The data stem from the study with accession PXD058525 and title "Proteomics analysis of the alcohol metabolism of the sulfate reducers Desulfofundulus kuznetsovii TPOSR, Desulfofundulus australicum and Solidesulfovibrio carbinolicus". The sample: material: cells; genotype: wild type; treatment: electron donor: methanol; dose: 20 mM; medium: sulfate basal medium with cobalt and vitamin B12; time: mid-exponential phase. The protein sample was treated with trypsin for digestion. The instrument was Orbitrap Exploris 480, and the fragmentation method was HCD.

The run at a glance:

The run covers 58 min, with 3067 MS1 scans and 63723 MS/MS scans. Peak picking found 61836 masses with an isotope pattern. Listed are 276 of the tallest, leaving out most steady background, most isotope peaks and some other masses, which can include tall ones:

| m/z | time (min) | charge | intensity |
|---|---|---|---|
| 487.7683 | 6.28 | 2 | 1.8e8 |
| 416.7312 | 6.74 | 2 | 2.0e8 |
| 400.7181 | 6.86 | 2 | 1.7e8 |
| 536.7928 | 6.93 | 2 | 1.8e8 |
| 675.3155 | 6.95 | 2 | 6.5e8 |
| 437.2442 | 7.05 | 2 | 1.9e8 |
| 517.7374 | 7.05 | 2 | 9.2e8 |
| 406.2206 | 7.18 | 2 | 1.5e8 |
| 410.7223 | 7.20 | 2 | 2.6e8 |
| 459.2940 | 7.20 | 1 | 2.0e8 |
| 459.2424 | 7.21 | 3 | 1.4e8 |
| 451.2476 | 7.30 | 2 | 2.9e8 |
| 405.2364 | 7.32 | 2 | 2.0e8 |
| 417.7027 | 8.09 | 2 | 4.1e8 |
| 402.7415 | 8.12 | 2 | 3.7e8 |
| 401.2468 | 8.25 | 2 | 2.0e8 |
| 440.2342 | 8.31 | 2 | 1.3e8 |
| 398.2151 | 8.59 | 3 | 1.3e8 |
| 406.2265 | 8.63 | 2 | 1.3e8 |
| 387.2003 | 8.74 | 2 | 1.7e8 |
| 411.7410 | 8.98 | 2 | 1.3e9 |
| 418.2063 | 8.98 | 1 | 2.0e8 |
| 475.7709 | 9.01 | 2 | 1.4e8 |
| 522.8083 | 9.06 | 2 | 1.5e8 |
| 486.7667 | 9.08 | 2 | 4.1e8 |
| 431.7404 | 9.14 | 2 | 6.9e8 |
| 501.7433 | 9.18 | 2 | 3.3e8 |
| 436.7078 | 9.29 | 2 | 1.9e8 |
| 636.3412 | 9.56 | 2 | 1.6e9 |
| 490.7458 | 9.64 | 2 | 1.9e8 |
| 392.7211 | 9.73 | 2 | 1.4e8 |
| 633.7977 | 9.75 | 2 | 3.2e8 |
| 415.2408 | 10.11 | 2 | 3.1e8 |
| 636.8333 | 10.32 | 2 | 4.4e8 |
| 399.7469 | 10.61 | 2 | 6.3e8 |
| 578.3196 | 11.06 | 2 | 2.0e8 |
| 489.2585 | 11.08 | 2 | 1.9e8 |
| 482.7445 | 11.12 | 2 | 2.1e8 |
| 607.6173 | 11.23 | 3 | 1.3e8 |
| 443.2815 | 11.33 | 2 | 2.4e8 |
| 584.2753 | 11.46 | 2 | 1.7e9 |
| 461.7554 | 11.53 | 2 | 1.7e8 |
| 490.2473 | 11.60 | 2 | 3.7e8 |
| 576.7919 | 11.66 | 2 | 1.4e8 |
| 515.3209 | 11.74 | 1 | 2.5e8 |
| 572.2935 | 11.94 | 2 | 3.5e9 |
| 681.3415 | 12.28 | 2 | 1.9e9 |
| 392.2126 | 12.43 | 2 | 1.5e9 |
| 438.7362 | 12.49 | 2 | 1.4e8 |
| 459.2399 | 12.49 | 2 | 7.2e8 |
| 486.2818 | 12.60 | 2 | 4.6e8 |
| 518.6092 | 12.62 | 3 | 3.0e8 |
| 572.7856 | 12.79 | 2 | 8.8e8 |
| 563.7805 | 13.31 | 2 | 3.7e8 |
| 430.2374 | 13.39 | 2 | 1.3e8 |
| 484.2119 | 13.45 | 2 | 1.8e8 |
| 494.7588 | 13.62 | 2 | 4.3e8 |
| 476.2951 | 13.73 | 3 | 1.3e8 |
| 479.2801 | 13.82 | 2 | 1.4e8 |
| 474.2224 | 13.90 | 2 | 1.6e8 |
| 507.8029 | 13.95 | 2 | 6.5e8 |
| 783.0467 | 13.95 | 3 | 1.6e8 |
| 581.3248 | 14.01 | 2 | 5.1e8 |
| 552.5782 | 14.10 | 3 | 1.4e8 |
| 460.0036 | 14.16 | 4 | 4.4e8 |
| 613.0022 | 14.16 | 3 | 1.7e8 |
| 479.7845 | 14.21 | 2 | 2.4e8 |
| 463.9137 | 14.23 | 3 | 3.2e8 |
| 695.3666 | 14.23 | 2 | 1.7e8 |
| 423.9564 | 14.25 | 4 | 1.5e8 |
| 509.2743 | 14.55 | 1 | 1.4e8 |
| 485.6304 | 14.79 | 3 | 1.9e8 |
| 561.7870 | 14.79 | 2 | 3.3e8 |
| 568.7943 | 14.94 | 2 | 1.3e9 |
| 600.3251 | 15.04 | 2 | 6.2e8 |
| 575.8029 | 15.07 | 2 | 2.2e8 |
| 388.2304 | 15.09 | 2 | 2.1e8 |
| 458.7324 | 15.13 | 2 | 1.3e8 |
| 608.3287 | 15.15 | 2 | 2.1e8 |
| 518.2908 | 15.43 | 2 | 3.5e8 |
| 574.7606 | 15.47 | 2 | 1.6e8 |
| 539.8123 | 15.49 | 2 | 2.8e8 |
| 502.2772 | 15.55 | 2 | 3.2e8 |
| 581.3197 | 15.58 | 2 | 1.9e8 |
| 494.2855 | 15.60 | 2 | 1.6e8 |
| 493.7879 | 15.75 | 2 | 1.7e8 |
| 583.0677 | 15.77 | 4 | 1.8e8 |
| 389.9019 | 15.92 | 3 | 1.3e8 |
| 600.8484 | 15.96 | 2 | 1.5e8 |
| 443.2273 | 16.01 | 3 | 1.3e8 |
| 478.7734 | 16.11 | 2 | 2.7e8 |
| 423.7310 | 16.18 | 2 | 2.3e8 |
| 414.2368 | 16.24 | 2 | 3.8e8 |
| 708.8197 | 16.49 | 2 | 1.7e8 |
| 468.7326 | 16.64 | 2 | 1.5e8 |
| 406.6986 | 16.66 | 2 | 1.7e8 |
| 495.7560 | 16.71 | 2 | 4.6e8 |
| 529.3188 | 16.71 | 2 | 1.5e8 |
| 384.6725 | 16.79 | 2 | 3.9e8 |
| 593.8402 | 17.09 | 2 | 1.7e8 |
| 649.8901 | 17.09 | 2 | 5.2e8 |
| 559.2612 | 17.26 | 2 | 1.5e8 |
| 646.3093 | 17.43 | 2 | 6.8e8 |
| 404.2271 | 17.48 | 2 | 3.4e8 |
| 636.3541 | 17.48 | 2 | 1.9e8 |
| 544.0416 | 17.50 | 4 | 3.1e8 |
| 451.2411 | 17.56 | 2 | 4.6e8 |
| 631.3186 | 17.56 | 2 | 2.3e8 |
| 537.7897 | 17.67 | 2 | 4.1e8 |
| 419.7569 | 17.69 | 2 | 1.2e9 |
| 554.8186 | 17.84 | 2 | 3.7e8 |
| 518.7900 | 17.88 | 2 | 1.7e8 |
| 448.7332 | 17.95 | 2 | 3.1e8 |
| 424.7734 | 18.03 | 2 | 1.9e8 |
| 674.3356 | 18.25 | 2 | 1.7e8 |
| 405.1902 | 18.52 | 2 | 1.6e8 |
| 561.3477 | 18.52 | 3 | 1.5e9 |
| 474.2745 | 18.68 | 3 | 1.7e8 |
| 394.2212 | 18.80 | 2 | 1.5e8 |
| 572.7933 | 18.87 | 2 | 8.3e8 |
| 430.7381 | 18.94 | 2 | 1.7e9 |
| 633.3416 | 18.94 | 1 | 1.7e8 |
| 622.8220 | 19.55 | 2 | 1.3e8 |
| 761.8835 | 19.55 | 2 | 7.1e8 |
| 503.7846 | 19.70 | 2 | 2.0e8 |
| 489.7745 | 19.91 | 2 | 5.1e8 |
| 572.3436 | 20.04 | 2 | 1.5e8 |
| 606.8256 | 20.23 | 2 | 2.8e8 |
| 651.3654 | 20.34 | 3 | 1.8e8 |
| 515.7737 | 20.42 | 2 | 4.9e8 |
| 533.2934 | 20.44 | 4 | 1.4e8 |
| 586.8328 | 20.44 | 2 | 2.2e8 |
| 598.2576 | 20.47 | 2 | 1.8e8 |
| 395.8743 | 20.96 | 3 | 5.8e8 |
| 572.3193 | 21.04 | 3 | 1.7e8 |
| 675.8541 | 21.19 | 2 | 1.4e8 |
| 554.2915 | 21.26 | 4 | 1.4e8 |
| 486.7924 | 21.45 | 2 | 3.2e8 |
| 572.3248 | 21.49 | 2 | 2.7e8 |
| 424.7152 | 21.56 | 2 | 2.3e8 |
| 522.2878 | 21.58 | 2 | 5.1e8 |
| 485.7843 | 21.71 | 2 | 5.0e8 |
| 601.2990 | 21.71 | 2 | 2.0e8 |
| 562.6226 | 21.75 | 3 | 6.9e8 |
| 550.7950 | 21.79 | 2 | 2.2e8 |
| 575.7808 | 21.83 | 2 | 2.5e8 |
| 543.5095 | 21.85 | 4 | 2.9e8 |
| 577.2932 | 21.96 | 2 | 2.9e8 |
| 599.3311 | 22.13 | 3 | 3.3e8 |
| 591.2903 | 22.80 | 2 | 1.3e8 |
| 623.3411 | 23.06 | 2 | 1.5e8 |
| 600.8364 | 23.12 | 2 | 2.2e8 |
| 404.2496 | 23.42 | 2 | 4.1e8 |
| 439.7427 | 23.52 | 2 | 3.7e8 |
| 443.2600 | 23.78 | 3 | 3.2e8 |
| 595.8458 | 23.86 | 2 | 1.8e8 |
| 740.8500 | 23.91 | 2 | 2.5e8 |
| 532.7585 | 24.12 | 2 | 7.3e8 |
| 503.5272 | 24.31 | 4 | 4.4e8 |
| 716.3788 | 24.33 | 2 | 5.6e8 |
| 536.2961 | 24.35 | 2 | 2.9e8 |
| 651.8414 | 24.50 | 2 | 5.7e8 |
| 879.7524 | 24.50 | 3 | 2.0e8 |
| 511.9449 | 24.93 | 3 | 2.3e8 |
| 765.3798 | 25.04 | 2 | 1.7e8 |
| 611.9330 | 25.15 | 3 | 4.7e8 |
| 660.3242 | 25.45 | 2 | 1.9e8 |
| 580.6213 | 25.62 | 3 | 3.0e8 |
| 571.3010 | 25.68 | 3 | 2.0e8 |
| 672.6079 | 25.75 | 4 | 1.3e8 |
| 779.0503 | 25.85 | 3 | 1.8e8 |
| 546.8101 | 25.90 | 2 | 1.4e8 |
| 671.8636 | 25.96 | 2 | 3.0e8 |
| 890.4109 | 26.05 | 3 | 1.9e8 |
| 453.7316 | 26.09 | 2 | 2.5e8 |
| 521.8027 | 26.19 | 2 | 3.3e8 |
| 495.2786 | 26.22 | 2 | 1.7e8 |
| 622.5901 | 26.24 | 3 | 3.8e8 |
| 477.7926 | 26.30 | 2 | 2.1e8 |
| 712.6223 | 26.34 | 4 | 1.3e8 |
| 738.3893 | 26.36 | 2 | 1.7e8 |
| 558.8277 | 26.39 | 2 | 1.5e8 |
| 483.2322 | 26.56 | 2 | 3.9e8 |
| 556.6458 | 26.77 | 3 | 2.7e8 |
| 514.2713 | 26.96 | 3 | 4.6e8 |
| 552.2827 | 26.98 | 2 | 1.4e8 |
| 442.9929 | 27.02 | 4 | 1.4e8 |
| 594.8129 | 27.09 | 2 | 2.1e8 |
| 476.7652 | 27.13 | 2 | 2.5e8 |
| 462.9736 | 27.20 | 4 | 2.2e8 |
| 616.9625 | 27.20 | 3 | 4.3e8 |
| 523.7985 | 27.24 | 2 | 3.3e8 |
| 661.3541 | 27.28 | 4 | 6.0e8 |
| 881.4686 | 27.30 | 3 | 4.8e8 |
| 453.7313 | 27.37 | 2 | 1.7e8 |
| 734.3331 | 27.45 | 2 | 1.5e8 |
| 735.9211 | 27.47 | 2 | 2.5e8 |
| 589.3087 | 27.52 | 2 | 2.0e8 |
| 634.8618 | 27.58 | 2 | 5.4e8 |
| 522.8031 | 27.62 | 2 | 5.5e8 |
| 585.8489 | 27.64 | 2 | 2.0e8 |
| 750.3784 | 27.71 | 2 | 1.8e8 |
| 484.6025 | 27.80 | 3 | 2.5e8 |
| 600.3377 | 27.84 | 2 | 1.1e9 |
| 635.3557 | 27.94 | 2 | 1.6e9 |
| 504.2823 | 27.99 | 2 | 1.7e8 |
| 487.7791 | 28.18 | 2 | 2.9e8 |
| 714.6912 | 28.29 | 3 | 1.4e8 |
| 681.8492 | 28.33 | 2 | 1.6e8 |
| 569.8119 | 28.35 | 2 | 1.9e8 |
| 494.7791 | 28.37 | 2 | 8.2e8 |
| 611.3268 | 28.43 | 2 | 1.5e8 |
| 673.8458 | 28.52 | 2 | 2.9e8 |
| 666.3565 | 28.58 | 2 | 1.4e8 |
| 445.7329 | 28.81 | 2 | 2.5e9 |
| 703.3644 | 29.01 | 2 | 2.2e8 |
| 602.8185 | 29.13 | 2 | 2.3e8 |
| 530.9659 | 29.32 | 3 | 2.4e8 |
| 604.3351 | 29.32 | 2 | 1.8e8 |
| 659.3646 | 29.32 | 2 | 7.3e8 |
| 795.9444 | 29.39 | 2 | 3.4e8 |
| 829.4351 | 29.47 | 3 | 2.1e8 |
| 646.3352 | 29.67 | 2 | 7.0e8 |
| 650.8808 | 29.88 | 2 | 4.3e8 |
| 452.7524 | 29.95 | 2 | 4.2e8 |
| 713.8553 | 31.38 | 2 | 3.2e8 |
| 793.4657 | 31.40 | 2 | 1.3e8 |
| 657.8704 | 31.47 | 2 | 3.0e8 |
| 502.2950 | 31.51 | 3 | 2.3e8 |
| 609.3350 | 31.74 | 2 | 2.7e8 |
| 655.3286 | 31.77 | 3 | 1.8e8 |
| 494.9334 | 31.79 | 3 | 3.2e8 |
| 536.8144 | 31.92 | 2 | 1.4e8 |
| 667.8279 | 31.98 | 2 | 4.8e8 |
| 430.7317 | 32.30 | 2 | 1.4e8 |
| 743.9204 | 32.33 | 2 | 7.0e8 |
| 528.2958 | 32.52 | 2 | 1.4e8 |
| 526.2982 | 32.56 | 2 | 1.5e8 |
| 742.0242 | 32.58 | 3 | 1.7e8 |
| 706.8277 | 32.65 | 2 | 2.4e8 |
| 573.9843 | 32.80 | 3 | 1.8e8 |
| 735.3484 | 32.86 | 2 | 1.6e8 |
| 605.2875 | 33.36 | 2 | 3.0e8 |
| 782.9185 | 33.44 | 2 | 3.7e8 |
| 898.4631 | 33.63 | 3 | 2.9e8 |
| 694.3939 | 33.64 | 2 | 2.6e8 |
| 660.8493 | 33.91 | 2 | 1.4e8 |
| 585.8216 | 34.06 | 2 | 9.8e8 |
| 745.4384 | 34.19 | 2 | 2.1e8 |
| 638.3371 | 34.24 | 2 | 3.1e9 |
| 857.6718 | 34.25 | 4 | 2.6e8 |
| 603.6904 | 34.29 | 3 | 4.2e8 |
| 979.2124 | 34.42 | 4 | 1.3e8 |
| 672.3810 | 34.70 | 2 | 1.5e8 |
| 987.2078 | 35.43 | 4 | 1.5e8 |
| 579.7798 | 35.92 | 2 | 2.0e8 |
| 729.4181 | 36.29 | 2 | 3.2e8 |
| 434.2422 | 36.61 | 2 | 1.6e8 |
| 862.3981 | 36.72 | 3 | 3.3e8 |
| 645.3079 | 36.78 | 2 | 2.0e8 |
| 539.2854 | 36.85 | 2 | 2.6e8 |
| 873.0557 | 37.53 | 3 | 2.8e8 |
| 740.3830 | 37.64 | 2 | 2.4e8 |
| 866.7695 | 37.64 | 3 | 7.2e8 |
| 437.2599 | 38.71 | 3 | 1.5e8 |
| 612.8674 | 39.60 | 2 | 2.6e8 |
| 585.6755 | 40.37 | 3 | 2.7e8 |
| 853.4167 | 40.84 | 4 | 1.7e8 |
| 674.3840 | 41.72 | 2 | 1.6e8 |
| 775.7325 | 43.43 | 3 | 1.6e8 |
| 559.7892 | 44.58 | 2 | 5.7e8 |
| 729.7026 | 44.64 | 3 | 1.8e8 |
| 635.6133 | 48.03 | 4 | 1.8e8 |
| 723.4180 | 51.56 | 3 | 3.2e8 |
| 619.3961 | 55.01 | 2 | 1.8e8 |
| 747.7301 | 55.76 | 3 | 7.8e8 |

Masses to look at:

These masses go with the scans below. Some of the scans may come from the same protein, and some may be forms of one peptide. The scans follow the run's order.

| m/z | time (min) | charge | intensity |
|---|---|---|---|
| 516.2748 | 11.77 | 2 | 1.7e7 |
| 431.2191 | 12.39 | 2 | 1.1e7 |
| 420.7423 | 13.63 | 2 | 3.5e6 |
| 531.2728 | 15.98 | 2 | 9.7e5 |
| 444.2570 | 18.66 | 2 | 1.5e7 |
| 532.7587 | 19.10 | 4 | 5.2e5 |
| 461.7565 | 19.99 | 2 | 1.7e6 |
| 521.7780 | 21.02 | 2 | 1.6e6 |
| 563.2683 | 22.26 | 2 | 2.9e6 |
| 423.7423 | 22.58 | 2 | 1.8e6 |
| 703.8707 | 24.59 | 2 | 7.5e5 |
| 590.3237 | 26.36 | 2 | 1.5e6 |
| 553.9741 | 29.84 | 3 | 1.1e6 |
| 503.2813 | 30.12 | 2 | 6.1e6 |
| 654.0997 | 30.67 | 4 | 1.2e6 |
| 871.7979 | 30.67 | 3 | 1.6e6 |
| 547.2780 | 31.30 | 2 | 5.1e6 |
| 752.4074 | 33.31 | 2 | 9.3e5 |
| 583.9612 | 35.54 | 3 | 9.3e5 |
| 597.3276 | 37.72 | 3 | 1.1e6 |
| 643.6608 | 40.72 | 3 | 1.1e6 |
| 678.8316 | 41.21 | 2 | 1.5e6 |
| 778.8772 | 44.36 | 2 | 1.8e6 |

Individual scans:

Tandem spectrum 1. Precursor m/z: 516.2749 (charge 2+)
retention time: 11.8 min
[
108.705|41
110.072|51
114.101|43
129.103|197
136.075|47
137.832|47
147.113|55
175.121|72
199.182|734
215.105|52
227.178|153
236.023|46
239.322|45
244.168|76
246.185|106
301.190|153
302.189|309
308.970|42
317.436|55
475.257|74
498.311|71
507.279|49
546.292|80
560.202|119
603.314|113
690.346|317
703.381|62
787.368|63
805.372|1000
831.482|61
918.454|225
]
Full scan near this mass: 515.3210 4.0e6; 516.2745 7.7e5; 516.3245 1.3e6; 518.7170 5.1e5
Sequence: IIDSGAGGDVK [99%]
From: Uncharacterized protein (C3Y92_09470, A0A4P6HQD8, Solidesulfovibrio carbinolicus)
Interpreted peaks: 805.372 (y9) | 199.182 (a2) | 690.346 (y8) | 918.454 (y10) | 129.103 (y1-H2O) | 227.178 (b2) | 603.314 (y7) | 246.185 (y2) | 546.292 (y6) | 475.257 (y5) | 787.368 (y9-H2O) | 147.113 (y1) | 215.105 (internal DV) | 507.279 (precursor-H2O++)

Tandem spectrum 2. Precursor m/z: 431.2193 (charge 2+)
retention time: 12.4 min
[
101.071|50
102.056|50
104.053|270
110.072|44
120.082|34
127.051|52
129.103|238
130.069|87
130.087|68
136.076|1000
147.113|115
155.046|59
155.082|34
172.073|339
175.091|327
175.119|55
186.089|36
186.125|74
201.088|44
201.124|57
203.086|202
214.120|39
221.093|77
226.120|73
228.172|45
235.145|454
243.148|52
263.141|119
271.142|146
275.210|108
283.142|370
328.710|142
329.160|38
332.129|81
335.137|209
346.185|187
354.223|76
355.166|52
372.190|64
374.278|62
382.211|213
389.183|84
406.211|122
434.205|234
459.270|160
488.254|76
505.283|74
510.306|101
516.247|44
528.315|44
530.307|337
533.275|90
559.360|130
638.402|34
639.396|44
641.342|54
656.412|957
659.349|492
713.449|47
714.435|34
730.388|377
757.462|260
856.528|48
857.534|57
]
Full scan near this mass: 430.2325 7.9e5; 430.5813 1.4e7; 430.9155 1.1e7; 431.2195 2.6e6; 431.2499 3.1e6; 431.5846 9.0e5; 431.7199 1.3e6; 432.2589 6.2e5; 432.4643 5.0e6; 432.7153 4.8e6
Sequence: MAEALGNR [99%]
From: Uncharacterized protein (C3Y92_09470, A0A4P6HQD8, Solidesulfovibrio carbinolicus)
Interpreted peaks: 659.349 (y6) | 730.388 (y7) | 530.307 (y5) | 175.091 (a2) | 104.053 (Imm-M) | 203.086 (b2) | 346.185 (y3) | 459.270 (y4) | 332.129 (b3) | 488.254 (a5) | 175.119 (y1) | 641.342 (y6-H2O) | 102.056 (Imm-E) | 516.247 (b5) | 329.160 (y3-NH3)
Likely also present: VYGNVTPGQVKK/3 at m/z 430.58, with 147.113 (y1) | 263.141 (b2) | 275.210 (y2) | 374.278 (y3) | 434.205 (b4) | 533.275 (b5) | 559.360 (y5) | 656.412 (y6) | 757.462 (y7) | 856.528 (y8)

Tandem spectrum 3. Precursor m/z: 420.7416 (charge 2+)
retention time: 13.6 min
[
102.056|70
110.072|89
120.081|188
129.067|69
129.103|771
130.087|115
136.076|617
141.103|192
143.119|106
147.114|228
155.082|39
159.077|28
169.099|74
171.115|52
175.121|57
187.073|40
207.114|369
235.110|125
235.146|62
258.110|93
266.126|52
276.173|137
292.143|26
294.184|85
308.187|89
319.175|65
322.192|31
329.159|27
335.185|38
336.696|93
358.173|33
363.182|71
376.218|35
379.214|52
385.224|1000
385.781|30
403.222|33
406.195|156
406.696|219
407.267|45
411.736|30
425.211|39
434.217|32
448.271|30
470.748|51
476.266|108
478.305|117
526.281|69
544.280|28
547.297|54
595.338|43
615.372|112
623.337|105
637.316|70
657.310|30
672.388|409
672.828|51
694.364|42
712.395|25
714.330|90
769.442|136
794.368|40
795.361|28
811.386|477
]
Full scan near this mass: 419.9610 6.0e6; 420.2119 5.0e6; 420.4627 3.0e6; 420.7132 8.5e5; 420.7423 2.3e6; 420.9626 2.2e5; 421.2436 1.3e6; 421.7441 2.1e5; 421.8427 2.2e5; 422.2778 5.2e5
Sequence: APGHALFK [99%]
From: 4-alpha-glucanotransferase (malQ, A0A4P6HLQ4, Solidesulfovibrio carbinolicus)
Interpreted peaks: 385.224 (y7++) | 129.103 (y1-H2O) | 672.388 (y6) | 147.114 (y1) | 141.103 (a2) | 120.081 (Imm-F) | 276.173 (y2-H2O) | 769.442 (y7) | 478.305 (y4) | 130.087 (y1-NH3) | 615.372 (y5) | 476.266 (internal PGHAL) | 623.337 (internal PGHALF) | 336.696 (y6++) | 308.187 (y5++) | 110.072 (Imm-H) | 294.184 (y2) | 169.099 (b2) | 363.182 (b4) | 547.297 (b6) | 379.214 (internal GHAL) | 266.126 (internal GHA) | 407.267 (y3) | 694.364 (b7) | 155.082 (internal PG) | 335.185 (a4) | 434.217 (b5) | 322.192 (internal HAL) | 411.736 (precursor-H2O++) | 292.143 (internal PGH)
Likely also present: AYVAGEFKPGGGSHSGR/4 at m/z 419.96, with 175.121 (y1) | 235.110 (b2) | 319.175 (y3) | 657.310 (y7) | 714.330 (y8) | 811.386 (y9)

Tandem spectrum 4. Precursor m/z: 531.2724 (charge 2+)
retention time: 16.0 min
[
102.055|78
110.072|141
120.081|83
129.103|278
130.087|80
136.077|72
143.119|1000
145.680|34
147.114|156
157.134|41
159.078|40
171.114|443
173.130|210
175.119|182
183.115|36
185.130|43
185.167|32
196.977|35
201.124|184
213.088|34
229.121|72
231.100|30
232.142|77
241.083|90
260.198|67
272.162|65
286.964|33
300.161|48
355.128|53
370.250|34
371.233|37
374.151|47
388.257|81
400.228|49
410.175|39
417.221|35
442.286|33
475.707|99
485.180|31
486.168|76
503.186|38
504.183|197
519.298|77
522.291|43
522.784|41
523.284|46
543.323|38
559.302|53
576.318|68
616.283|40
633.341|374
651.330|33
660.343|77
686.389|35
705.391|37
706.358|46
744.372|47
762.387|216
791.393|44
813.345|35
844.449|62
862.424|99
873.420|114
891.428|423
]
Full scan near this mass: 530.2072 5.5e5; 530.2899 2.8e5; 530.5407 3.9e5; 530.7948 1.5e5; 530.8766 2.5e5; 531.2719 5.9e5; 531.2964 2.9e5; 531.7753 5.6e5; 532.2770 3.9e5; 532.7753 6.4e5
Sequence: AVEEGGMQIK [99%]
From: a variant or close relative of Uncharacterized protein (SAMN02745218_01506, A0A1M4Z2Q6, Desulfofundulus australicus)
Interpreted peaks: 143.119 (a2) | 171.114 (b2) | 891.428 (y8) | 633.341 (y6) | 129.103 (y1-H2O) | 762.387 (y7) | 201.124 (internal VE-CO) | 147.114 (y1) | 873.420 (y8-H2O) | 388.257 (y3) | 130.087 (y1-NH3) | 102.055 (Imm-E) | 519.298 (y4) | 229.121 (internal VE) | 576.318 (y5) | 260.198 (y2) | 272.162 (a3) | 744.372 (y7-H2O) | 374.151 (internal GGMQ) | 371.233 (y3-NH3) | 370.250 (y3-H2O)

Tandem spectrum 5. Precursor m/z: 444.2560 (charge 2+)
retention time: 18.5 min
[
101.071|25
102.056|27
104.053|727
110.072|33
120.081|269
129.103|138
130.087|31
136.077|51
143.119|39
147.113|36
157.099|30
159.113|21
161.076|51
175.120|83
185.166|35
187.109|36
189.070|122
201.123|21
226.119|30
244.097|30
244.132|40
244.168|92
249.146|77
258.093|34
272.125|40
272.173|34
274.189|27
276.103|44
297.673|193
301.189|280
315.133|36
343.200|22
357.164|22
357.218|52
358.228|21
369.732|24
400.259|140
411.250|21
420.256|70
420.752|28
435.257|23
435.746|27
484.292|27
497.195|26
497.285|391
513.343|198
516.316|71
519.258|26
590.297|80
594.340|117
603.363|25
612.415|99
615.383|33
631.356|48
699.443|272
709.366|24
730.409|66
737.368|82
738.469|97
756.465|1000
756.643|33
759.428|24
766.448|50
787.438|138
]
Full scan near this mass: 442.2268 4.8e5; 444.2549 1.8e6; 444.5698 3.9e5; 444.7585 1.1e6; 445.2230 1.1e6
Sequence: MGSVLVGPK [99%]
From: Class I SAM-dependent methyltransferase (C3Y92_00130, A0A4P6HHB3, Solidesulfovibrio carbinolicus)
Interpreted peaks: 756.465 (y8) | 104.053 (Imm-M) | 301.189 (y3) | 699.443 (y7) | 513.343 (y5) | 400.259 (y4) | 129.103 (y1-H2O) | 189.070 (b2) | 612.415 (y6) | 244.168 (y2) | 357.218 (internal GSVL) | 161.076 (a2) | 276.103 (b3) | 244.132 (internal GSV) | 147.113 (y1) | 187.109 (internal SV) | 258.093 (b3-H2O) | 130.087 (y1-NH3) | 226.119 (internal GSV-H2O) | 157.099 (internal VG) | 435.746 (precursor-NH3++) | 369.732 (y8-H2O++) | 435.257 (precursor-H2O++) | 357.164 (b4-H2O) | 159.113 (internal SV-CO)
Likely also present: KFNEAFPPGPAR/3 at m/z 444.24, with 175.120 (y1) | 497.285 (y5) | 519.258 (b4) | 590.297 (b5) | 594.340 (y6) | 737.368 (b6)

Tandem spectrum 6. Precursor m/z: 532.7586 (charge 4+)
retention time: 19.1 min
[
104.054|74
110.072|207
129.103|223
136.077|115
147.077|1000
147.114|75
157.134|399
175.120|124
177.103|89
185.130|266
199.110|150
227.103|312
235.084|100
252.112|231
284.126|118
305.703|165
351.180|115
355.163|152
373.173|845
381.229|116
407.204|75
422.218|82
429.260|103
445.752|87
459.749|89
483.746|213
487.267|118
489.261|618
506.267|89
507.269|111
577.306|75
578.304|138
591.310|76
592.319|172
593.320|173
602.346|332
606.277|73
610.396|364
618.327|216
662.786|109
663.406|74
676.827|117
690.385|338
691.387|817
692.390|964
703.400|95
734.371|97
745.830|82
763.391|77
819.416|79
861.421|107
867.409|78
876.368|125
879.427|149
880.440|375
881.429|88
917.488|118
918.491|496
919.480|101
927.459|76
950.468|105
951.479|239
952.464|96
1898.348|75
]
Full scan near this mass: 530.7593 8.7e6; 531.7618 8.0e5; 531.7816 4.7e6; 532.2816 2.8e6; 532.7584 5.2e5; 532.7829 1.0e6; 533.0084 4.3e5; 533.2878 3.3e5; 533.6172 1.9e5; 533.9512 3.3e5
Sequence: NHVAYTGTHDNNTTLGWAR [99%]
From: 4-alpha-glucanotransferase (malQ, A0A4P6HLQ4, Solidesulfovibrio carbinolicus)
Interpreted peaks: 489.261 (y4) | 918.491 (y8) | 602.346 (y5) | 252.112 (b2) | 110.072 (Imm-H) | 175.120 (y1) | 136.077 (Imm-Y) | 351.180 (b3) | 662.786 (b12++) | 235.084 (b2-NH3) | 703.400 (y6) | 459.749 (y8++) | 422.218 (b4)

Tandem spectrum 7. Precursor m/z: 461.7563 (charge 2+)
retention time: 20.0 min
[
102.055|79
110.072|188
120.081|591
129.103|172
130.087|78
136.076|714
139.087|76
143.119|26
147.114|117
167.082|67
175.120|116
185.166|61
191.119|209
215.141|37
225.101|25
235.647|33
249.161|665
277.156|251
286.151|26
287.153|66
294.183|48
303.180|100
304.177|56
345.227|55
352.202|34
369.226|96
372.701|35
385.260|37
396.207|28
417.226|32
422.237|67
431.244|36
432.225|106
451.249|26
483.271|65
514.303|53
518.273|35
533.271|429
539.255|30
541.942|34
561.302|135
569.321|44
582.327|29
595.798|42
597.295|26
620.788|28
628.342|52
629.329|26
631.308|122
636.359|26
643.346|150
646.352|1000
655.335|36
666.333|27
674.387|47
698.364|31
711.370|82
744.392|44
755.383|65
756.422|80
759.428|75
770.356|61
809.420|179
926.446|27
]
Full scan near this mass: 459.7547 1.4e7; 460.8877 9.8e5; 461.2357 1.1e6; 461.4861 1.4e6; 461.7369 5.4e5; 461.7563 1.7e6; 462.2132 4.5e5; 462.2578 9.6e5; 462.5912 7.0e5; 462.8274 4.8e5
Sequence: LYLTEAGR [95%]
From: MarR family transcriptional regulator (C3Y92_16300, A0A4P6HTD8, Solidesulfovibrio carbinolicus)
Interpreted peaks: 646.352 (y6) | 136.076 (Imm-Y) | 249.161 (a2) | 533.271 (y5) | 277.156 (b2) | 809.420 (y7) | 175.120 (y1) | 432.225 (y4) | 303.180 (y3) | 102.055 (Imm-E) | 628.342 (y6-H2O) | 215.141 (internal LT) | 396.207 (y7-H2O++) | 286.151 (y3-NH3) | 629.329 (y6-NH3)
Likely also present: KAEPVGEITDAVR/3 at m/z 462.26, with 345.227 (y3) | 561.302 (y5) | 582.327 (b6) | 674.387 (y6) | 711.370 (b7)

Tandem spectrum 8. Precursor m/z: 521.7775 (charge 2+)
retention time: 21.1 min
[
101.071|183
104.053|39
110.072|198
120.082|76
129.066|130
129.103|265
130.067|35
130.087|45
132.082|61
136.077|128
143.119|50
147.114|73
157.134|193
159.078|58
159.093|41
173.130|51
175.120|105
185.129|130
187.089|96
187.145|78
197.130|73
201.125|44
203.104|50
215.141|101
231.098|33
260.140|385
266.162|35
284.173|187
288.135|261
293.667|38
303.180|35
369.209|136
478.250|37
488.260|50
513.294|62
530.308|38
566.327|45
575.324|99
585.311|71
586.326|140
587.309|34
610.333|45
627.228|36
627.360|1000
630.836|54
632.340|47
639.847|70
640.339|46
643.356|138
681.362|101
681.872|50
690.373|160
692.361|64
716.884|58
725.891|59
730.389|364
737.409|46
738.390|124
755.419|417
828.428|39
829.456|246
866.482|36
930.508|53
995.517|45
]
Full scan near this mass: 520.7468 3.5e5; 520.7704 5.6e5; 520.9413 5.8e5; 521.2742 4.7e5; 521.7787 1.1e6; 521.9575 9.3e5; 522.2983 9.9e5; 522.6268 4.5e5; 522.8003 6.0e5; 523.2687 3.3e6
Sequence: TWQPNLQR [99%]
From: Large ribosomal subunit protein bL28 (rpmB, A0A1M5D8Z1, Desulfofundulus australicus)
Interpreted peaks: 627.360 (y5) | 755.419 (y6) | 260.140 (a2) | 288.135 (b2) | 101.071 (Imm-Q) | 738.390 (y6-NH3) | 175.120 (y1) | 610.333 (y5-NH3) | 159.093 (Imm-W) | 530.308 (y4) | 303.180 (y2)
Likely also present: LTVSGPLGGSR/2 at m/z 522.30, with 215.141 (b2) | 643.356 (y7) | 730.389 (y8) | 829.456 (y9) | 930.508 (y10)

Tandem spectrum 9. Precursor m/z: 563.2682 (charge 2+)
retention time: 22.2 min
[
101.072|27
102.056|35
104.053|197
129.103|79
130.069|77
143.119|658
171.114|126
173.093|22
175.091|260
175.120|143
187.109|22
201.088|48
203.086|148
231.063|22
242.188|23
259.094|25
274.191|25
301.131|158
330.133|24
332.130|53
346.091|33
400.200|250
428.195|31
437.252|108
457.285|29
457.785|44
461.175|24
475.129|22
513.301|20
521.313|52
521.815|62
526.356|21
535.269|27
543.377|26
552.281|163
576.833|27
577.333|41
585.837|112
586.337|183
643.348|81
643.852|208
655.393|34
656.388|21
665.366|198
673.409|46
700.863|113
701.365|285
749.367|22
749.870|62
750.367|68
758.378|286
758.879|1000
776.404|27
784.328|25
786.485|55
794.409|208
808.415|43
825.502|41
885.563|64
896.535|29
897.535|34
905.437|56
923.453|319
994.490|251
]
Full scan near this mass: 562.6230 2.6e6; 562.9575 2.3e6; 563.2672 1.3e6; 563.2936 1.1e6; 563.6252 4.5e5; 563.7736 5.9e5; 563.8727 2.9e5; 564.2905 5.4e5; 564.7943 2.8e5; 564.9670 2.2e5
Sequence: MAEEIDYVR [99%]
From: 4-alpha-glucanotransferase (malQ, A0A4P6HLQ4, Solidesulfovibrio carbinolicus)
Interpreted peaks: 923.453 (y7) | 175.091 (a2) | 994.490 (y8) | 794.409 (y6) | 665.366 (y5) | 104.053 (Imm-M) | 552.281 (y4) | 203.086 (b2) | 175.120 (y1) | 437.252 (y3) | 905.437 (y7-H2O) | 332.130 (b3) | 102.056 (Imm-E) | 776.404 (y6-H2O) | 274.191 (y2) | 461.175 (b4) | 330.133 (internal AEE)

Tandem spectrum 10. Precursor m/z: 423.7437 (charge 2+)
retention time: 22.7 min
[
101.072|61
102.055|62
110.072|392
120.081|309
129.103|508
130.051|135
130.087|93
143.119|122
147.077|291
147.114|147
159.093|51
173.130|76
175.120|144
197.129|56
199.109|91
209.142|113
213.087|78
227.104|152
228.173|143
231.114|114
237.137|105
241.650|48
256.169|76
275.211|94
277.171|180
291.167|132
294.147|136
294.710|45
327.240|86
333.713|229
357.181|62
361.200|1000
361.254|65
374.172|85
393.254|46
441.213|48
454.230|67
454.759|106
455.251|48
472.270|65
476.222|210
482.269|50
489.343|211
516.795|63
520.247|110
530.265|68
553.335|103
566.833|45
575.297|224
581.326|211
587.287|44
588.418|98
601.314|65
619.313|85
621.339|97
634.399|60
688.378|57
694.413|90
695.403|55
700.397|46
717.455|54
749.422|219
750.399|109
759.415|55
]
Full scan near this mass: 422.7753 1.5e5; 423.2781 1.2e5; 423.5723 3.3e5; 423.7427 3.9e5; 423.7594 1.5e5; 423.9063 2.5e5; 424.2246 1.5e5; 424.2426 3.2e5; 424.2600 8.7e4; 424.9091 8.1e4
Sequence: VKVPEFQ [80%]
From: Uncharacterized protein (C3Y92_09470, A0A4P6HQD8, Solidesulfovibrio carbinolicus), if the peptide is right
Interpreted peaks: 120.081 (Imm-F) | 147.077 (y1) | 277.171 (b5++) | 228.173 (b2) | 294.147 (y2) | 130.051 (y1-NH3) | 520.247 (y4) | 553.335 (b5) | 327.240 (b3) | 619.313 (y5) | 102.055 (Imm-E) | 101.072 (Imm-Q) | 700.397 (b6)

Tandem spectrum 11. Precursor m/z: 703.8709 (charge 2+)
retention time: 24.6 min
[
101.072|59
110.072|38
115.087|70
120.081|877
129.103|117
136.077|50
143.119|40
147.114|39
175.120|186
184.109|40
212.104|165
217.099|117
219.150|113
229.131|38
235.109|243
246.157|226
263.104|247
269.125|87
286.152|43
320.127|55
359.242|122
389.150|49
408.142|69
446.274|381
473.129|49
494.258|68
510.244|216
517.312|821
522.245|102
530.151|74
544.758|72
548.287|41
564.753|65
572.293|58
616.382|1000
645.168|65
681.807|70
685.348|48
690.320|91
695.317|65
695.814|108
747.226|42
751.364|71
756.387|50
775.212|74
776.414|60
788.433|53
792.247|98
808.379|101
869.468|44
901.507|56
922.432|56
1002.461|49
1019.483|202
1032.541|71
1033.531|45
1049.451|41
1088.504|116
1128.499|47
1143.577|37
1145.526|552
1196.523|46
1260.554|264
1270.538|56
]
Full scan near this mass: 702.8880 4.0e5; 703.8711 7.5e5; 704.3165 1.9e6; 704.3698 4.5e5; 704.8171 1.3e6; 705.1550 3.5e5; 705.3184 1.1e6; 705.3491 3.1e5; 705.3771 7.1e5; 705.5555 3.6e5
Sequence: FVQYLAHSQWK [99%]
From: 4-alpha-glucanotransferase (malQ, A0A4P6HLQ4, Solidesulfovibrio carbinolicus)
Interpreted peaks: 120.081 (Imm-F) | 129.103 (y1-H2O) | 219.150 (a2) | 1032.541 (y8) | 101.072 (Imm-Q) | 572.293 (y9-NH3++) | 756.387 (y6) | 136.077 (Imm-Y) | 685.348 (y5) | 869.468 (y7) | 548.287 (y4) | 147.114 (y1) | 110.072 (Imm-H) | 1143.577 (y9-NH3)

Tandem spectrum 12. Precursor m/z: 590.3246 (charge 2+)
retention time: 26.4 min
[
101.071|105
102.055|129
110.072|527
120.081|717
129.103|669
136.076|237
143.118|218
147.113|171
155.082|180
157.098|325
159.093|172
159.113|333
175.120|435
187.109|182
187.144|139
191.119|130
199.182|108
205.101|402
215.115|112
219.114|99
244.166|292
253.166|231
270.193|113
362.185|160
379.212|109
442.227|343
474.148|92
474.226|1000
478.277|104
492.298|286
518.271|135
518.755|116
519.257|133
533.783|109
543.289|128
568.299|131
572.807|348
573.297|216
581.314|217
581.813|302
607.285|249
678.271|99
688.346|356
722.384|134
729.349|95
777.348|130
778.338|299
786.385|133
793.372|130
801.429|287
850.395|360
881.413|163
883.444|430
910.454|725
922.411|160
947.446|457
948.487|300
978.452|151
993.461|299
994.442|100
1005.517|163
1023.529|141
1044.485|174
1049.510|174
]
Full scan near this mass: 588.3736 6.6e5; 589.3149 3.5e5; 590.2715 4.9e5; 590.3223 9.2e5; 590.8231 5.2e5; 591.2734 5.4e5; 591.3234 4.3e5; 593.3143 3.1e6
Sequence: LRGMTEIFGR [99%]
From: 4-alpha-glucanotransferase (malQ, A0A4P6HLQ4, Solidesulfovibrio carbinolicus)
Interpreted peaks: 910.454 (y8) | 120.081 (Imm-F) | 175.120 (y1) | 688.346 (b6) | 581.813 (precursor-NH3++) | 948.487 (b8) | 801.429 (b7) | 492.298 (y4) | 253.166 (b2-NH3) | 581.314 (precursor-H2O++) | 1049.510 (y9-NH3) | 1005.517 (b9) | 362.185 (y3-NH3) | 722.384 (y6) | 102.055 (Imm-E) | 270.193 (b2) | 215.115 (y2-NH3) | 379.212 (y3) | 533.783 (y9++)

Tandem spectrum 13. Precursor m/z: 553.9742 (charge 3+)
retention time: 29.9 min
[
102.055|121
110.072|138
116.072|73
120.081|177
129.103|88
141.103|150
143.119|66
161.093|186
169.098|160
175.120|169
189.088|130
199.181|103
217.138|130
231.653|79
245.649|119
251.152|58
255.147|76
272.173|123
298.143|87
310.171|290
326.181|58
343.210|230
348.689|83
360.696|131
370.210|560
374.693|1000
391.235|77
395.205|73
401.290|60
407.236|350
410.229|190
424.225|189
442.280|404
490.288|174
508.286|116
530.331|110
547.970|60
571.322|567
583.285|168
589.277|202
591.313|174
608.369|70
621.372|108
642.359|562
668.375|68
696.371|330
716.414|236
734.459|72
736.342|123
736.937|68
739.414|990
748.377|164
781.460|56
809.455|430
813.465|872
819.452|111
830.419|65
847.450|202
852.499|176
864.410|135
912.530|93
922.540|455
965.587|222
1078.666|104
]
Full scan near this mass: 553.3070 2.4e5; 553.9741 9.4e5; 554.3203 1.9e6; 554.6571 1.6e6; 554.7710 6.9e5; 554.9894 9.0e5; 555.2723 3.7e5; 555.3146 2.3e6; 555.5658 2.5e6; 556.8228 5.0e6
Sequence: RVPHEEVPWELLR [99%]
From: 4-alpha-glucanotransferase (malQ, A0A4P6HLQ4, Solidesulfovibrio carbinolicus)
Interpreted peaks: 374.693 (b6++) | 813.465 (y6) | 407.236 (y6++) | 310.171 (b5++) | 716.414 (y5) | 847.450 (b7) | 424.225 (b7++) | 490.288 (b4) | 175.120 (y1) | 748.377 (b6) | 110.072 (Imm-H) | 102.055 (Imm-E) | 245.649 (b4++) | 819.452 (a7) | 530.331 (y4) | 912.530 (y7) | 830.419 (b7-NH3) | 401.290 (y3) | 547.970 (precursor-H2O+++)
Likely also present: TSSGIHILLPAEVAPR/3 at m/z 554.32, with 189.088 (b2) | 272.173 (y2) | 343.210 (y3) | 442.280 (y4) | 571.322 (y5) | 583.285 (b6) | 642.359 (y6) | 696.371 (b7) | 739.414 (y7) | 809.455 (b8) | 852.499 (y8) | 922.540 (b9) | 965.587 (y9) | 1078.666 (y10)

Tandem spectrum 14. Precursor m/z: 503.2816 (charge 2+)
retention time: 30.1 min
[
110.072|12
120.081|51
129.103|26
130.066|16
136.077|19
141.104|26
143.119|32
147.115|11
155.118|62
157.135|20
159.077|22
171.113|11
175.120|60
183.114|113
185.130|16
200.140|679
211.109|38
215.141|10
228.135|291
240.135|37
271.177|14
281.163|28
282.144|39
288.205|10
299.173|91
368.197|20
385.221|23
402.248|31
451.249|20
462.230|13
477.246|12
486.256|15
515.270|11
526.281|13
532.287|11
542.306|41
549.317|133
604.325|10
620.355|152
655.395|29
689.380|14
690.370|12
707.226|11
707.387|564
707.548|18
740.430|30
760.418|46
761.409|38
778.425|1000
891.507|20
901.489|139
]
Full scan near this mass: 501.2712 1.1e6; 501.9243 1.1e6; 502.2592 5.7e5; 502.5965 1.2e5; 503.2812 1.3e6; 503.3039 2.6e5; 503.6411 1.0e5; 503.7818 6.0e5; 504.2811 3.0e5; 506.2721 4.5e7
Sequence: NLASAFNLR [99%]
From: Uncharacterized protein (C3Y92_09470, A0A4P6HQD8, Solidesulfovibrio carbinolicus)
Interpreted peaks: 778.425 (y7) | 200.140 (a2) | 707.387 (y6) | 228.135 (b2) | 620.355 (y5) | 549.317 (y4) | 299.173 (b3) | 175.120 (y1) | 120.081 (Imm-F) | 760.418 (y7-H2O) | 282.144 (b3-NH3) | 211.109 (b2-NH3) | 402.248 (y3) | 281.163 (b3-H2O) | 385.221 (y3-NH3) | 159.077 (internal AS) | 368.197 (b4-H2O) | 891.507 (y8) | 157.135 (internal LA-CO) | 185.130 (internal LA) | 689.380 (y6-H2O) | 271.177 (a3) | 532.287 (y4-NH3) | 288.205 (y2)

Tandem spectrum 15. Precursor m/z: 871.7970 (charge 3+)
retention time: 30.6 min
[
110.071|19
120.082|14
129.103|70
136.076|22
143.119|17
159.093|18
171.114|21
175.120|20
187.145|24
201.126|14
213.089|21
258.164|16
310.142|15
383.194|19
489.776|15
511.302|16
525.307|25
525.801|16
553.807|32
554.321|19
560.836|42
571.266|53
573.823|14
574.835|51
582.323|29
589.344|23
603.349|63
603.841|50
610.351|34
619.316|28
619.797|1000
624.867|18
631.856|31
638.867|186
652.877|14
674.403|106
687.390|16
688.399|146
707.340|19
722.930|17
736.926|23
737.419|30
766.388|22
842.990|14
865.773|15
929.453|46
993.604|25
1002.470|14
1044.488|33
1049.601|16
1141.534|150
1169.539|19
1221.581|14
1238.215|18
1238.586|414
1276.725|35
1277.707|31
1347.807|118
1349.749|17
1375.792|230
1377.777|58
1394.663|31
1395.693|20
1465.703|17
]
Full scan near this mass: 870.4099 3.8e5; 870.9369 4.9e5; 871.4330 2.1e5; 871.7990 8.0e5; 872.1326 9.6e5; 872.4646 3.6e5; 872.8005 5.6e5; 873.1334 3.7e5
Sequence: LGPDKRPVWVAGVPPDYFSATGQR [99%]
From: 4-alpha-glucanotransferase (malQ, A0A4P6HLQ4, Solidesulfovibrio carbinolicus)
Interpreted peaks: 619.797 (y11++) | 1238.586 (y11) | 1375.792 (b13) | 638.867 (b12++) | 1141.534 (y10) | 688.399 (b13++) | 571.266 (y10++) | 574.835 (b10++) | 929.453 (y8) | 1276.725 (b12) | 610.351 (b11++) | 1044.488 (y9) | 619.316 (y6) | 525.307 (b9++) | 736.926 (b14++) | 766.388 (y7) | 136.076 (Imm-Y) | 213.089 (internal PD) | 171.114 (b2) | 175.120 (y1) | 383.194 (b4) | 159.093 (Imm-W) | 143.119 (a2) | 1465.703 (y14) | 1049.601 (b9) | 310.142 (internal PPD) | 120.082 (Imm-F)

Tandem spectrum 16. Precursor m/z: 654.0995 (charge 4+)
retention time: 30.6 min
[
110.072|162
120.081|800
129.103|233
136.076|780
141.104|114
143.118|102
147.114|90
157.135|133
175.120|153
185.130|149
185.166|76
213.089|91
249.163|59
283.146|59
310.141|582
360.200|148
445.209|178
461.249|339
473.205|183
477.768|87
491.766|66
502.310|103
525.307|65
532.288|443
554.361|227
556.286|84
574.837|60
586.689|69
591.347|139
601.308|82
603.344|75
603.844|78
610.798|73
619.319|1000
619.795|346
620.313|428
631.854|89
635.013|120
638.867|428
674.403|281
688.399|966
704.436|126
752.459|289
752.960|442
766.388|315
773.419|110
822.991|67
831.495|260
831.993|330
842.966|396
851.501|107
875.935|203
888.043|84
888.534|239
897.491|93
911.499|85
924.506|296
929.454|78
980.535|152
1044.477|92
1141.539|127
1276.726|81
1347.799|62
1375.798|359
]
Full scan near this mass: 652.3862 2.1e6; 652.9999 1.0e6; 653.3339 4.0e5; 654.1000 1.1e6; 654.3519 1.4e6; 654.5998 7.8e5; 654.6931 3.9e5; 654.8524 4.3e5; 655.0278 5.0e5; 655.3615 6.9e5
The same neutral mass as scan 15, in a different charge state and at about the same time. Recurring here: scan 15's b13++, y1, y6, y7, y8, y9, y10 and y11++.
Sequence: LGPDKRPVWVAGVPPDYFSATGQR [99%]
From: 4-alpha-glucanotransferase (malQ, A0A4P6HLQ4, Solidesulfovibrio carbinolicus)
Interpreted peaks: 619.319 (y6) | 688.399 (b13++) | 120.081 (Imm-F) | 136.076 (Imm-Y) | 310.141 (internal PPD) | 532.288 (y5) | 638.867 (b12++) | 842.966 (b16++) | 1375.798 (b13) | 619.795 (y11++) | 461.249 (y4) | 766.388 (y7) | 924.506 (b17++) | 875.935 (y16++) | 473.205 (internal PPDY) | 175.120 (y1) | 360.200 (y3) | 1141.539 (y10) | 143.118 (a2) | 1044.477 (y9) | 213.089 (internal PD) | 601.308 (y6-H2O) | 1276.726 (b12) | 929.454 (y8) | 610.798 (y11-H2O++) | 525.307 (b9++) | 1347.799 (a13) | 574.837 (b10++)

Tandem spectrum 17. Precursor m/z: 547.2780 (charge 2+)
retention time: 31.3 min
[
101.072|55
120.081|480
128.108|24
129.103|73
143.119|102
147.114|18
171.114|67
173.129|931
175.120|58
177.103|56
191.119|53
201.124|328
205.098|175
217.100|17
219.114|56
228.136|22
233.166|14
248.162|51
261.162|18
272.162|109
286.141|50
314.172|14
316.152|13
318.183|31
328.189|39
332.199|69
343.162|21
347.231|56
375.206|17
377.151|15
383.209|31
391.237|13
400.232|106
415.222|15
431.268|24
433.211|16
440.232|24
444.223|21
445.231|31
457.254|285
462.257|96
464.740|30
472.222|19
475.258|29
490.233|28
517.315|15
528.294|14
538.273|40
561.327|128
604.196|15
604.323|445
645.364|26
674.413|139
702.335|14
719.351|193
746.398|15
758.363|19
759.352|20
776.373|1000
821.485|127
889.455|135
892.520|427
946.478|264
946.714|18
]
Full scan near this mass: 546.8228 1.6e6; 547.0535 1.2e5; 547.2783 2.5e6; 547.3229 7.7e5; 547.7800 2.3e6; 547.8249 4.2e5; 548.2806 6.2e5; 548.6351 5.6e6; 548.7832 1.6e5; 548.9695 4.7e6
Sequence: FGIGDFGPGAR [99%]
From: 4-alpha-glucanotransferase (malQ, A0A4P6HLQ4, Solidesulfovibrio carbinolicus)
Interpreted peaks: 776.373 (y8) | 120.081 (Imm-F) | 604.323 (y6) | 457.254 (y5) | 946.478 (y10) | 719.351 (y7) | 205.098 (b2) | 889.455 (y9) | 400.232 (y4) | 143.119 (internal GI-CO) | 171.114 (internal GI) | 175.120 (y1) | 177.103 (a2) | 286.141 (internal IGD) | 538.273 (precursor-H2O++) | 445.231 (y9++) | 318.183 (b3) | 383.209 (y4-NH3) | 464.740 (y10-H2O++) | 490.233 (b5) | 440.232 (y5-NH3) | 228.136 (internal GIG) | 343.162 (internal GIGD) | 759.352 (y8-NH3) | 758.363 (y8-H2O) | 472.222 (b5-H2O) | 375.206 (b4) | 433.211 (internal IGDF) | 377.151 (internal GDFG)
Likely also present: TVAFIVDVTK/2 at m/z 546.82, with 147.114 (y1) | 201.124 (b2) | 248.162 (y2) | 272.162 (b3) | 347.231 (y3) | 462.257 (y4) | 561.327 (y5) | 674.413 (y6) | 821.485 (y7) | 892.520 (y8)

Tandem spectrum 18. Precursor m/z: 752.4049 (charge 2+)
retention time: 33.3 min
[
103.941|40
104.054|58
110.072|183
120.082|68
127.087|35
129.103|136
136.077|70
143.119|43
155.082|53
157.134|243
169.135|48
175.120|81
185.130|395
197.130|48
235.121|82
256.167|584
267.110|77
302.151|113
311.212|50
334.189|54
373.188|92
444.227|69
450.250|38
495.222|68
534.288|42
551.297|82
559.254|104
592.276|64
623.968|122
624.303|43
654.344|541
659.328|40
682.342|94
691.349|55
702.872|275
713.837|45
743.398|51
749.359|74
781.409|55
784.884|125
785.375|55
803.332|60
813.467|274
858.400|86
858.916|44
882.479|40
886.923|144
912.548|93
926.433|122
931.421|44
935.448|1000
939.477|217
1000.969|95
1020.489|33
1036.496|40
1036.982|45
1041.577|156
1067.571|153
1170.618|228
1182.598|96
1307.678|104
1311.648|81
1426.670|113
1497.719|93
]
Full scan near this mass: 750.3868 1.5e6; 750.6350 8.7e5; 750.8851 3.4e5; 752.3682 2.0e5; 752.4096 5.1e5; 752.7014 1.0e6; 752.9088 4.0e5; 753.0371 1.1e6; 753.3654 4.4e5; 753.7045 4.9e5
Against scan 13, this peptide measures about 156.11 Da lighter. Recurring here: scan 13's y1 and y6. Moved by the same mass: that scan's b4 to 334.189 (b3 here), b6 to 592.276 (b5 here), b7 to 691.349 (b6 here).
Sequence: VPHEEVPWELLR [99%]
From: 4-alpha-glucanotransferase (malQ, A0A4P6HLQ4, Solidesulfovibrio carbinolicus)
Interpreted peaks: 654.344 (y10++) | 702.872 (y11++) | 813.467 (y6) | 1170.618 (y9) | 110.072 (Imm-H) | 1041.577 (y8) | 1307.678 (y10) | 175.120 (y1) | 495.222 (internal HEEV) | 592.276 (b5) | 691.349 (b6) | 334.189 (b3) | 743.398 (precursor-H2O++) | 169.135 (a2) | 197.130 (b2)
Likely also present: ALAMPGFAADEDKGTVMTGFAR/3 at m/z 752.70, with 185.130 (b2) | 256.167 (b3) | 450.250 (y4) | 551.297 (y5) | 682.342 (y6) | 781.409 (y7) | 939.477 (y9) | 1067.571 (y10) | 1182.598 (y11) | 1311.648 (y12) | 1426.670 (y13) | 1497.719 (y14)

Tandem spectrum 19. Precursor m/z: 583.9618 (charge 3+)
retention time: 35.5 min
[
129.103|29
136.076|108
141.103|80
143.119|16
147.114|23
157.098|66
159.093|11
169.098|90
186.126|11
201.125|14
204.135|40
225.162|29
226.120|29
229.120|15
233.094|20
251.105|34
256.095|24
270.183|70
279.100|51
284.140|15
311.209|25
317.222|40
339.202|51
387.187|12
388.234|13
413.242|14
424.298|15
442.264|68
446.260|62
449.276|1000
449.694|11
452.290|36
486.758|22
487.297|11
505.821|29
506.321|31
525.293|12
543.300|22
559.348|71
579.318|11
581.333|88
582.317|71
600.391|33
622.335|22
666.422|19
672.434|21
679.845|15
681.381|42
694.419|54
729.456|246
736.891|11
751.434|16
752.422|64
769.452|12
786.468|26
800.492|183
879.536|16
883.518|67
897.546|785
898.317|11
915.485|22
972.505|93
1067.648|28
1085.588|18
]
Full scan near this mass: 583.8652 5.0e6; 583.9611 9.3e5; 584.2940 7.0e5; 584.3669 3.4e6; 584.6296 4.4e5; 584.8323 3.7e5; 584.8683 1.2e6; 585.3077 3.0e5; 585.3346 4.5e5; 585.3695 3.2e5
Sequence: YDIDSAIGYAVGHAAAR [90%]
From: MarR family transcriptional regulator (C3Y92_16300, A0A4P6HTD8, Solidesulfovibrio carbinolicus)
Interpreted peaks: 136.076 (Imm-Y) | 972.505 (y10) | 582.317 (y6) | 752.422 (y8) | 279.100 (b2) | 681.381 (y7) | 251.105 (a2) | 543.300 (y11++) | 622.335 (y13++) | 486.758 (y10++) | 915.485 (y9) | 1085.588 (y11) | 679.845 (y14++) | 388.234 (y4) | 525.293 (y5)

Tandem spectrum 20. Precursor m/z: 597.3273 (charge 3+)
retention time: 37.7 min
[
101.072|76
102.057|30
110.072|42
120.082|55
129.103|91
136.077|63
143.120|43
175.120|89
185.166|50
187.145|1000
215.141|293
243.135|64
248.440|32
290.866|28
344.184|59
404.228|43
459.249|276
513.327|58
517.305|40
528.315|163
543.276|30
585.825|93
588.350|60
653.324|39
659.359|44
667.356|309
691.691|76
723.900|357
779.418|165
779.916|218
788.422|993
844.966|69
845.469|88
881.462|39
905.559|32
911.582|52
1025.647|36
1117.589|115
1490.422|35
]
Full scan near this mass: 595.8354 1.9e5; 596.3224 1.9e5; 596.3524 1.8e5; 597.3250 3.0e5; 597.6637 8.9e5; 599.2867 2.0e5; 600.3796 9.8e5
Sequence: TLELYDIVRLDHFR [99%]
From: 4-alpha-glucanotransferase (malQ, A0A4P6HLQ4, Solidesulfovibrio carbinolicus)
Interpreted peaks: 187.145 (a2) | 788.422 (y12++) | 723.900 (y11++) | 667.356 (y10++) | 215.141 (b2) | 459.249 (y3) | 779.916 (y12-NH3++) | 779.418 (y12-H2O++) | 528.315 (y8++) | 585.825 (y9++) | 175.120 (y1) | 845.469 (y13++ 13C) | 844.966 (y13++) | 243.135 (internal LE) | 136.077 (Imm-Y) | 344.184 (b3) | 120.082 (Imm-F) | 110.072 (Imm-H) | 102.057 (Imm-E)

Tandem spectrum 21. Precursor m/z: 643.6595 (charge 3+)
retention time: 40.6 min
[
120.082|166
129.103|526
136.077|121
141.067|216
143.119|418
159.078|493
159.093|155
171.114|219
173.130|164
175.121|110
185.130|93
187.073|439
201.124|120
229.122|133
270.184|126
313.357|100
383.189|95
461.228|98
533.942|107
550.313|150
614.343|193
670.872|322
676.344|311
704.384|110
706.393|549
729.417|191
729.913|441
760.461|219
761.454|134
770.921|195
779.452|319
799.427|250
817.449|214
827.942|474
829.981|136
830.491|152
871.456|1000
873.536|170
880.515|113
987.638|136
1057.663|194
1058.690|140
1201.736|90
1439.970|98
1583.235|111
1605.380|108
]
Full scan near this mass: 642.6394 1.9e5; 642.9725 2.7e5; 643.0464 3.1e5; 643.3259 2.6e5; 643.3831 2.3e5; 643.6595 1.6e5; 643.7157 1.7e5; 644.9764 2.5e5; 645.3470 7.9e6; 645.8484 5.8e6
Sequence: GESGGEALESLYAYLGRR picked at isotope +1 [90%]
From: 4-alpha-glucanotransferase (malQ, A0A4P6HLQ4, Solidesulfovibrio carbinolicus)
Interpreted peaks: 871.456 (y16++) | 706.393 (y12++) | 159.078 (a2) | 827.942 (y15++) | 187.073 (b2) | 670.872 (y11++) | 799.427 (y14++) | 770.921 (y13++) | 614.343 (y10++) | 136.077 (Imm-Y) | 175.121 (y1)

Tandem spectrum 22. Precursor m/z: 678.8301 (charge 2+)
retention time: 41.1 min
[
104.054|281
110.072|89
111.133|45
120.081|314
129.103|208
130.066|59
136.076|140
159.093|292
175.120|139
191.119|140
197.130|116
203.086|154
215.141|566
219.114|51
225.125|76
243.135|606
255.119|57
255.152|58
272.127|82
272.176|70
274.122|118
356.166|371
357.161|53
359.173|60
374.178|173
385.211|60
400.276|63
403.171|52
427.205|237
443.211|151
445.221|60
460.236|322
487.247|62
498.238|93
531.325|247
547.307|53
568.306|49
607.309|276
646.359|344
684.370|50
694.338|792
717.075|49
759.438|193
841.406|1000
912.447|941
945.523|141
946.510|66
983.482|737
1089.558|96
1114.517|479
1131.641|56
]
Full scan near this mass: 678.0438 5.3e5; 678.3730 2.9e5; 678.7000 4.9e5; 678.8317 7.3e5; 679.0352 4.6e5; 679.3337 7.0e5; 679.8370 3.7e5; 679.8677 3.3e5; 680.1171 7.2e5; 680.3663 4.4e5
Sequence: ELMAAFSFPGMR [99%]
From: 4-alpha-glucanotransferase (malQ, A0A4P6HLQ4, Solidesulfovibrio carbinolicus)
Interpreted peaks: 841.406 (y7) | 912.447 (y8) | 694.338 (y6) | 983.482 (y9) | 243.135 (b2) | 215.141 (a2) | 1114.517 (y10) | 356.166 (b3-H2O) | 460.236 (y4) | 120.081 (Imm-F) | 104.054 (Imm-M) | 607.309 (y5) | 427.205 (b4-H2O) | 374.178 (b3) | 203.086 (internal MA) | 443.211 (y4-NH3) | 175.120 (y1) | 274.122 (internal MAA) | 498.238 (b5-H2O) | 225.125 (b2-H2O)
Likely also present: AFGVEVKGDSVWLDGVLSR/3 at m/z 678.70, with 219.114 (b2) | 531.325 (y5) | 646.359 (y6) | 759.438 (y7) | 945.523 (y8) | 1089.558 (b11)

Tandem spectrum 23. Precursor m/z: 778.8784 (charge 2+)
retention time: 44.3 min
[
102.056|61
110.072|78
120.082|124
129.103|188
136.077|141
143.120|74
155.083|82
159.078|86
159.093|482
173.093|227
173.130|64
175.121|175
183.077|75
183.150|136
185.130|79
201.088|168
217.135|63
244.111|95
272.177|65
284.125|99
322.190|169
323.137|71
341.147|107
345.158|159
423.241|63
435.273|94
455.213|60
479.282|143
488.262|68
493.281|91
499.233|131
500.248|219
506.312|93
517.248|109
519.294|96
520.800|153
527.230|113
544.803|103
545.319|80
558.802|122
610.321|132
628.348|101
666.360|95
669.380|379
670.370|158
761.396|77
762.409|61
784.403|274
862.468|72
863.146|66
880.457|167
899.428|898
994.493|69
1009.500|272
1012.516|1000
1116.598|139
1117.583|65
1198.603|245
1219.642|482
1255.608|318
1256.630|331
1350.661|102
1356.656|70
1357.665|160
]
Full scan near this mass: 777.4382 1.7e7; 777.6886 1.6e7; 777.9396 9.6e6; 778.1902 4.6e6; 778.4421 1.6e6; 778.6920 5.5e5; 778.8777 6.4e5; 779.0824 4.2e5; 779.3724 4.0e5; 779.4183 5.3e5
Sequence: EATGWLDDYALFR [99%]
From: 4-alpha-glucanotransferase (malQ, A0A4P6HLQ4, Solidesulfovibrio carbinolicus)
Interpreted peaks: 1012.516 (y8) | 899.428 (y7) | 159.093 (Imm-W) | 669.380 (y5) | 1255.608 (y10) | 784.403 (y6) | 1198.603 (y9) | 173.093 (a2) | 175.121 (y1) | 322.190 (y2) | 201.088 (b2) | 345.158 (internal TGW) | 136.077 (Imm-Y) | 120.082 (Imm-F) | 527.230 (b5-H2O) | 341.147 (b4-H2O) | 284.125 (b3-H2O) | 244.111 (internal GW) | 435.273 (y3) | 506.312 (y4) | 159.078 (internal TG) | 185.130 (internal AL) | 183.077 (b2-H2O) | 1356.656 (y11) | 994.493 (y8-H2O) | 102.056 (a1)

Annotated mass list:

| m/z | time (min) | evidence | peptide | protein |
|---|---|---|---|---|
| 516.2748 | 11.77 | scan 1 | IIDSGAGGDVK | Uncharacterized protein (A0A4P6HQD8) |
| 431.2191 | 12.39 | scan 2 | MAEALGNR | Uncharacterized protein (A0A4P6HQD8) |
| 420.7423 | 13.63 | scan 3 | APGHALFK | malQ |
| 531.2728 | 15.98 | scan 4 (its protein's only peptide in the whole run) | AVEEGGMQIK | a variant or close relative of Uncharacterized protein (A0A1M4Z2Q6) (rests on one peptide) |
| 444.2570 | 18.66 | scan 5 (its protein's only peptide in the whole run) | MGSVLVGPK | Class I SAM-dependent methyltransferase (A0A4P6HHB3) (rests on one peptide) |
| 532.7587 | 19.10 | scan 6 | NHVAYTGTHDNNTTLGWAR | malQ |
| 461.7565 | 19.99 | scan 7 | LYLTEAGR | MarR family transcriptional regulator (A0A4P6HTD8) |
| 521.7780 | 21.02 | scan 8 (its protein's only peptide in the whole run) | TWQPNLQR | rpmB (rests on one peptide) |
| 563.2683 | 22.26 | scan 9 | MAEEIDYVR | malQ |
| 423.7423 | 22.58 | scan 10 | VKVPEFQ (uncertain) | Uncharacterized protein (A0A4P6HQD8), if the peptide is right |
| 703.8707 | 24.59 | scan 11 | FVQYLAHSQWK | malQ |
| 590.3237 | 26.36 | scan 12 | LRGMTEIFGR | malQ |
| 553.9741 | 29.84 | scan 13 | RVPHEEVPWELLR | malQ |
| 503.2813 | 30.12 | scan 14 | NLASAFNLR | Uncharacterized protein (A0A4P6HQD8) |
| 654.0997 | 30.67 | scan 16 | LGPDKRPVWVAGVPPDYFSATGQR | malQ |
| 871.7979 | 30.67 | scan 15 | LGPDKRPVWVAGVPPDYFSATGQR | malQ |
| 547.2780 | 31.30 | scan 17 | FGIGDFGPGAR | malQ |
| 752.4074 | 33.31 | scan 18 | VPHEEVPWELLR | malQ |
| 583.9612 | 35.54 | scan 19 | YDIDSAIGYAVGHAAAR | MarR family transcriptional regulator (A0A4P6HTD8) |
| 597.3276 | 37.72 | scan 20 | TLELYDIVRLDHFR | malQ |
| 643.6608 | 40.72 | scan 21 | GESGGEALESLYAYLGRR picked at isotope +1 | malQ |
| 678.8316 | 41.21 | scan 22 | ELMAAFSFPGMR | malQ |
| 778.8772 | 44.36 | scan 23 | EATGWLDDYALFR | malQ |

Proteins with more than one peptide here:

- Scans 1, 2 and 14: 3 peptides of Uncharacterized protein (C3Y92_09470, A0A4P6HQD8, Solidesulfovibrio carbinolicus). These scans cover residues 52-71 and 98-105 of its 138 residues. Scan 10 may belong here too.
- Scans 3, 6, 9, 11, 12, 13, 15, 16, 17, 18, 20, 21, 22 and 23: 13 peptides of 4-alpha-glucanotransferase (malQ, A0A4P6HLQ4, Solidesulfovibrio carbinolicus). These scans cover residues 19-29, 137-149, 182-201, 238-261, 287-300, 323-330, 355-366, 389-437 and 490-499 of its 501 residues.
- Scans 7 and 19: 2 peptides of MarR family transcriptional regulator (C3Y92_16300, A0A4P6HTD8, Solidesulfovibrio carbinolicus). These scans cover residues 7-23 and 99-106 of its 156 residues.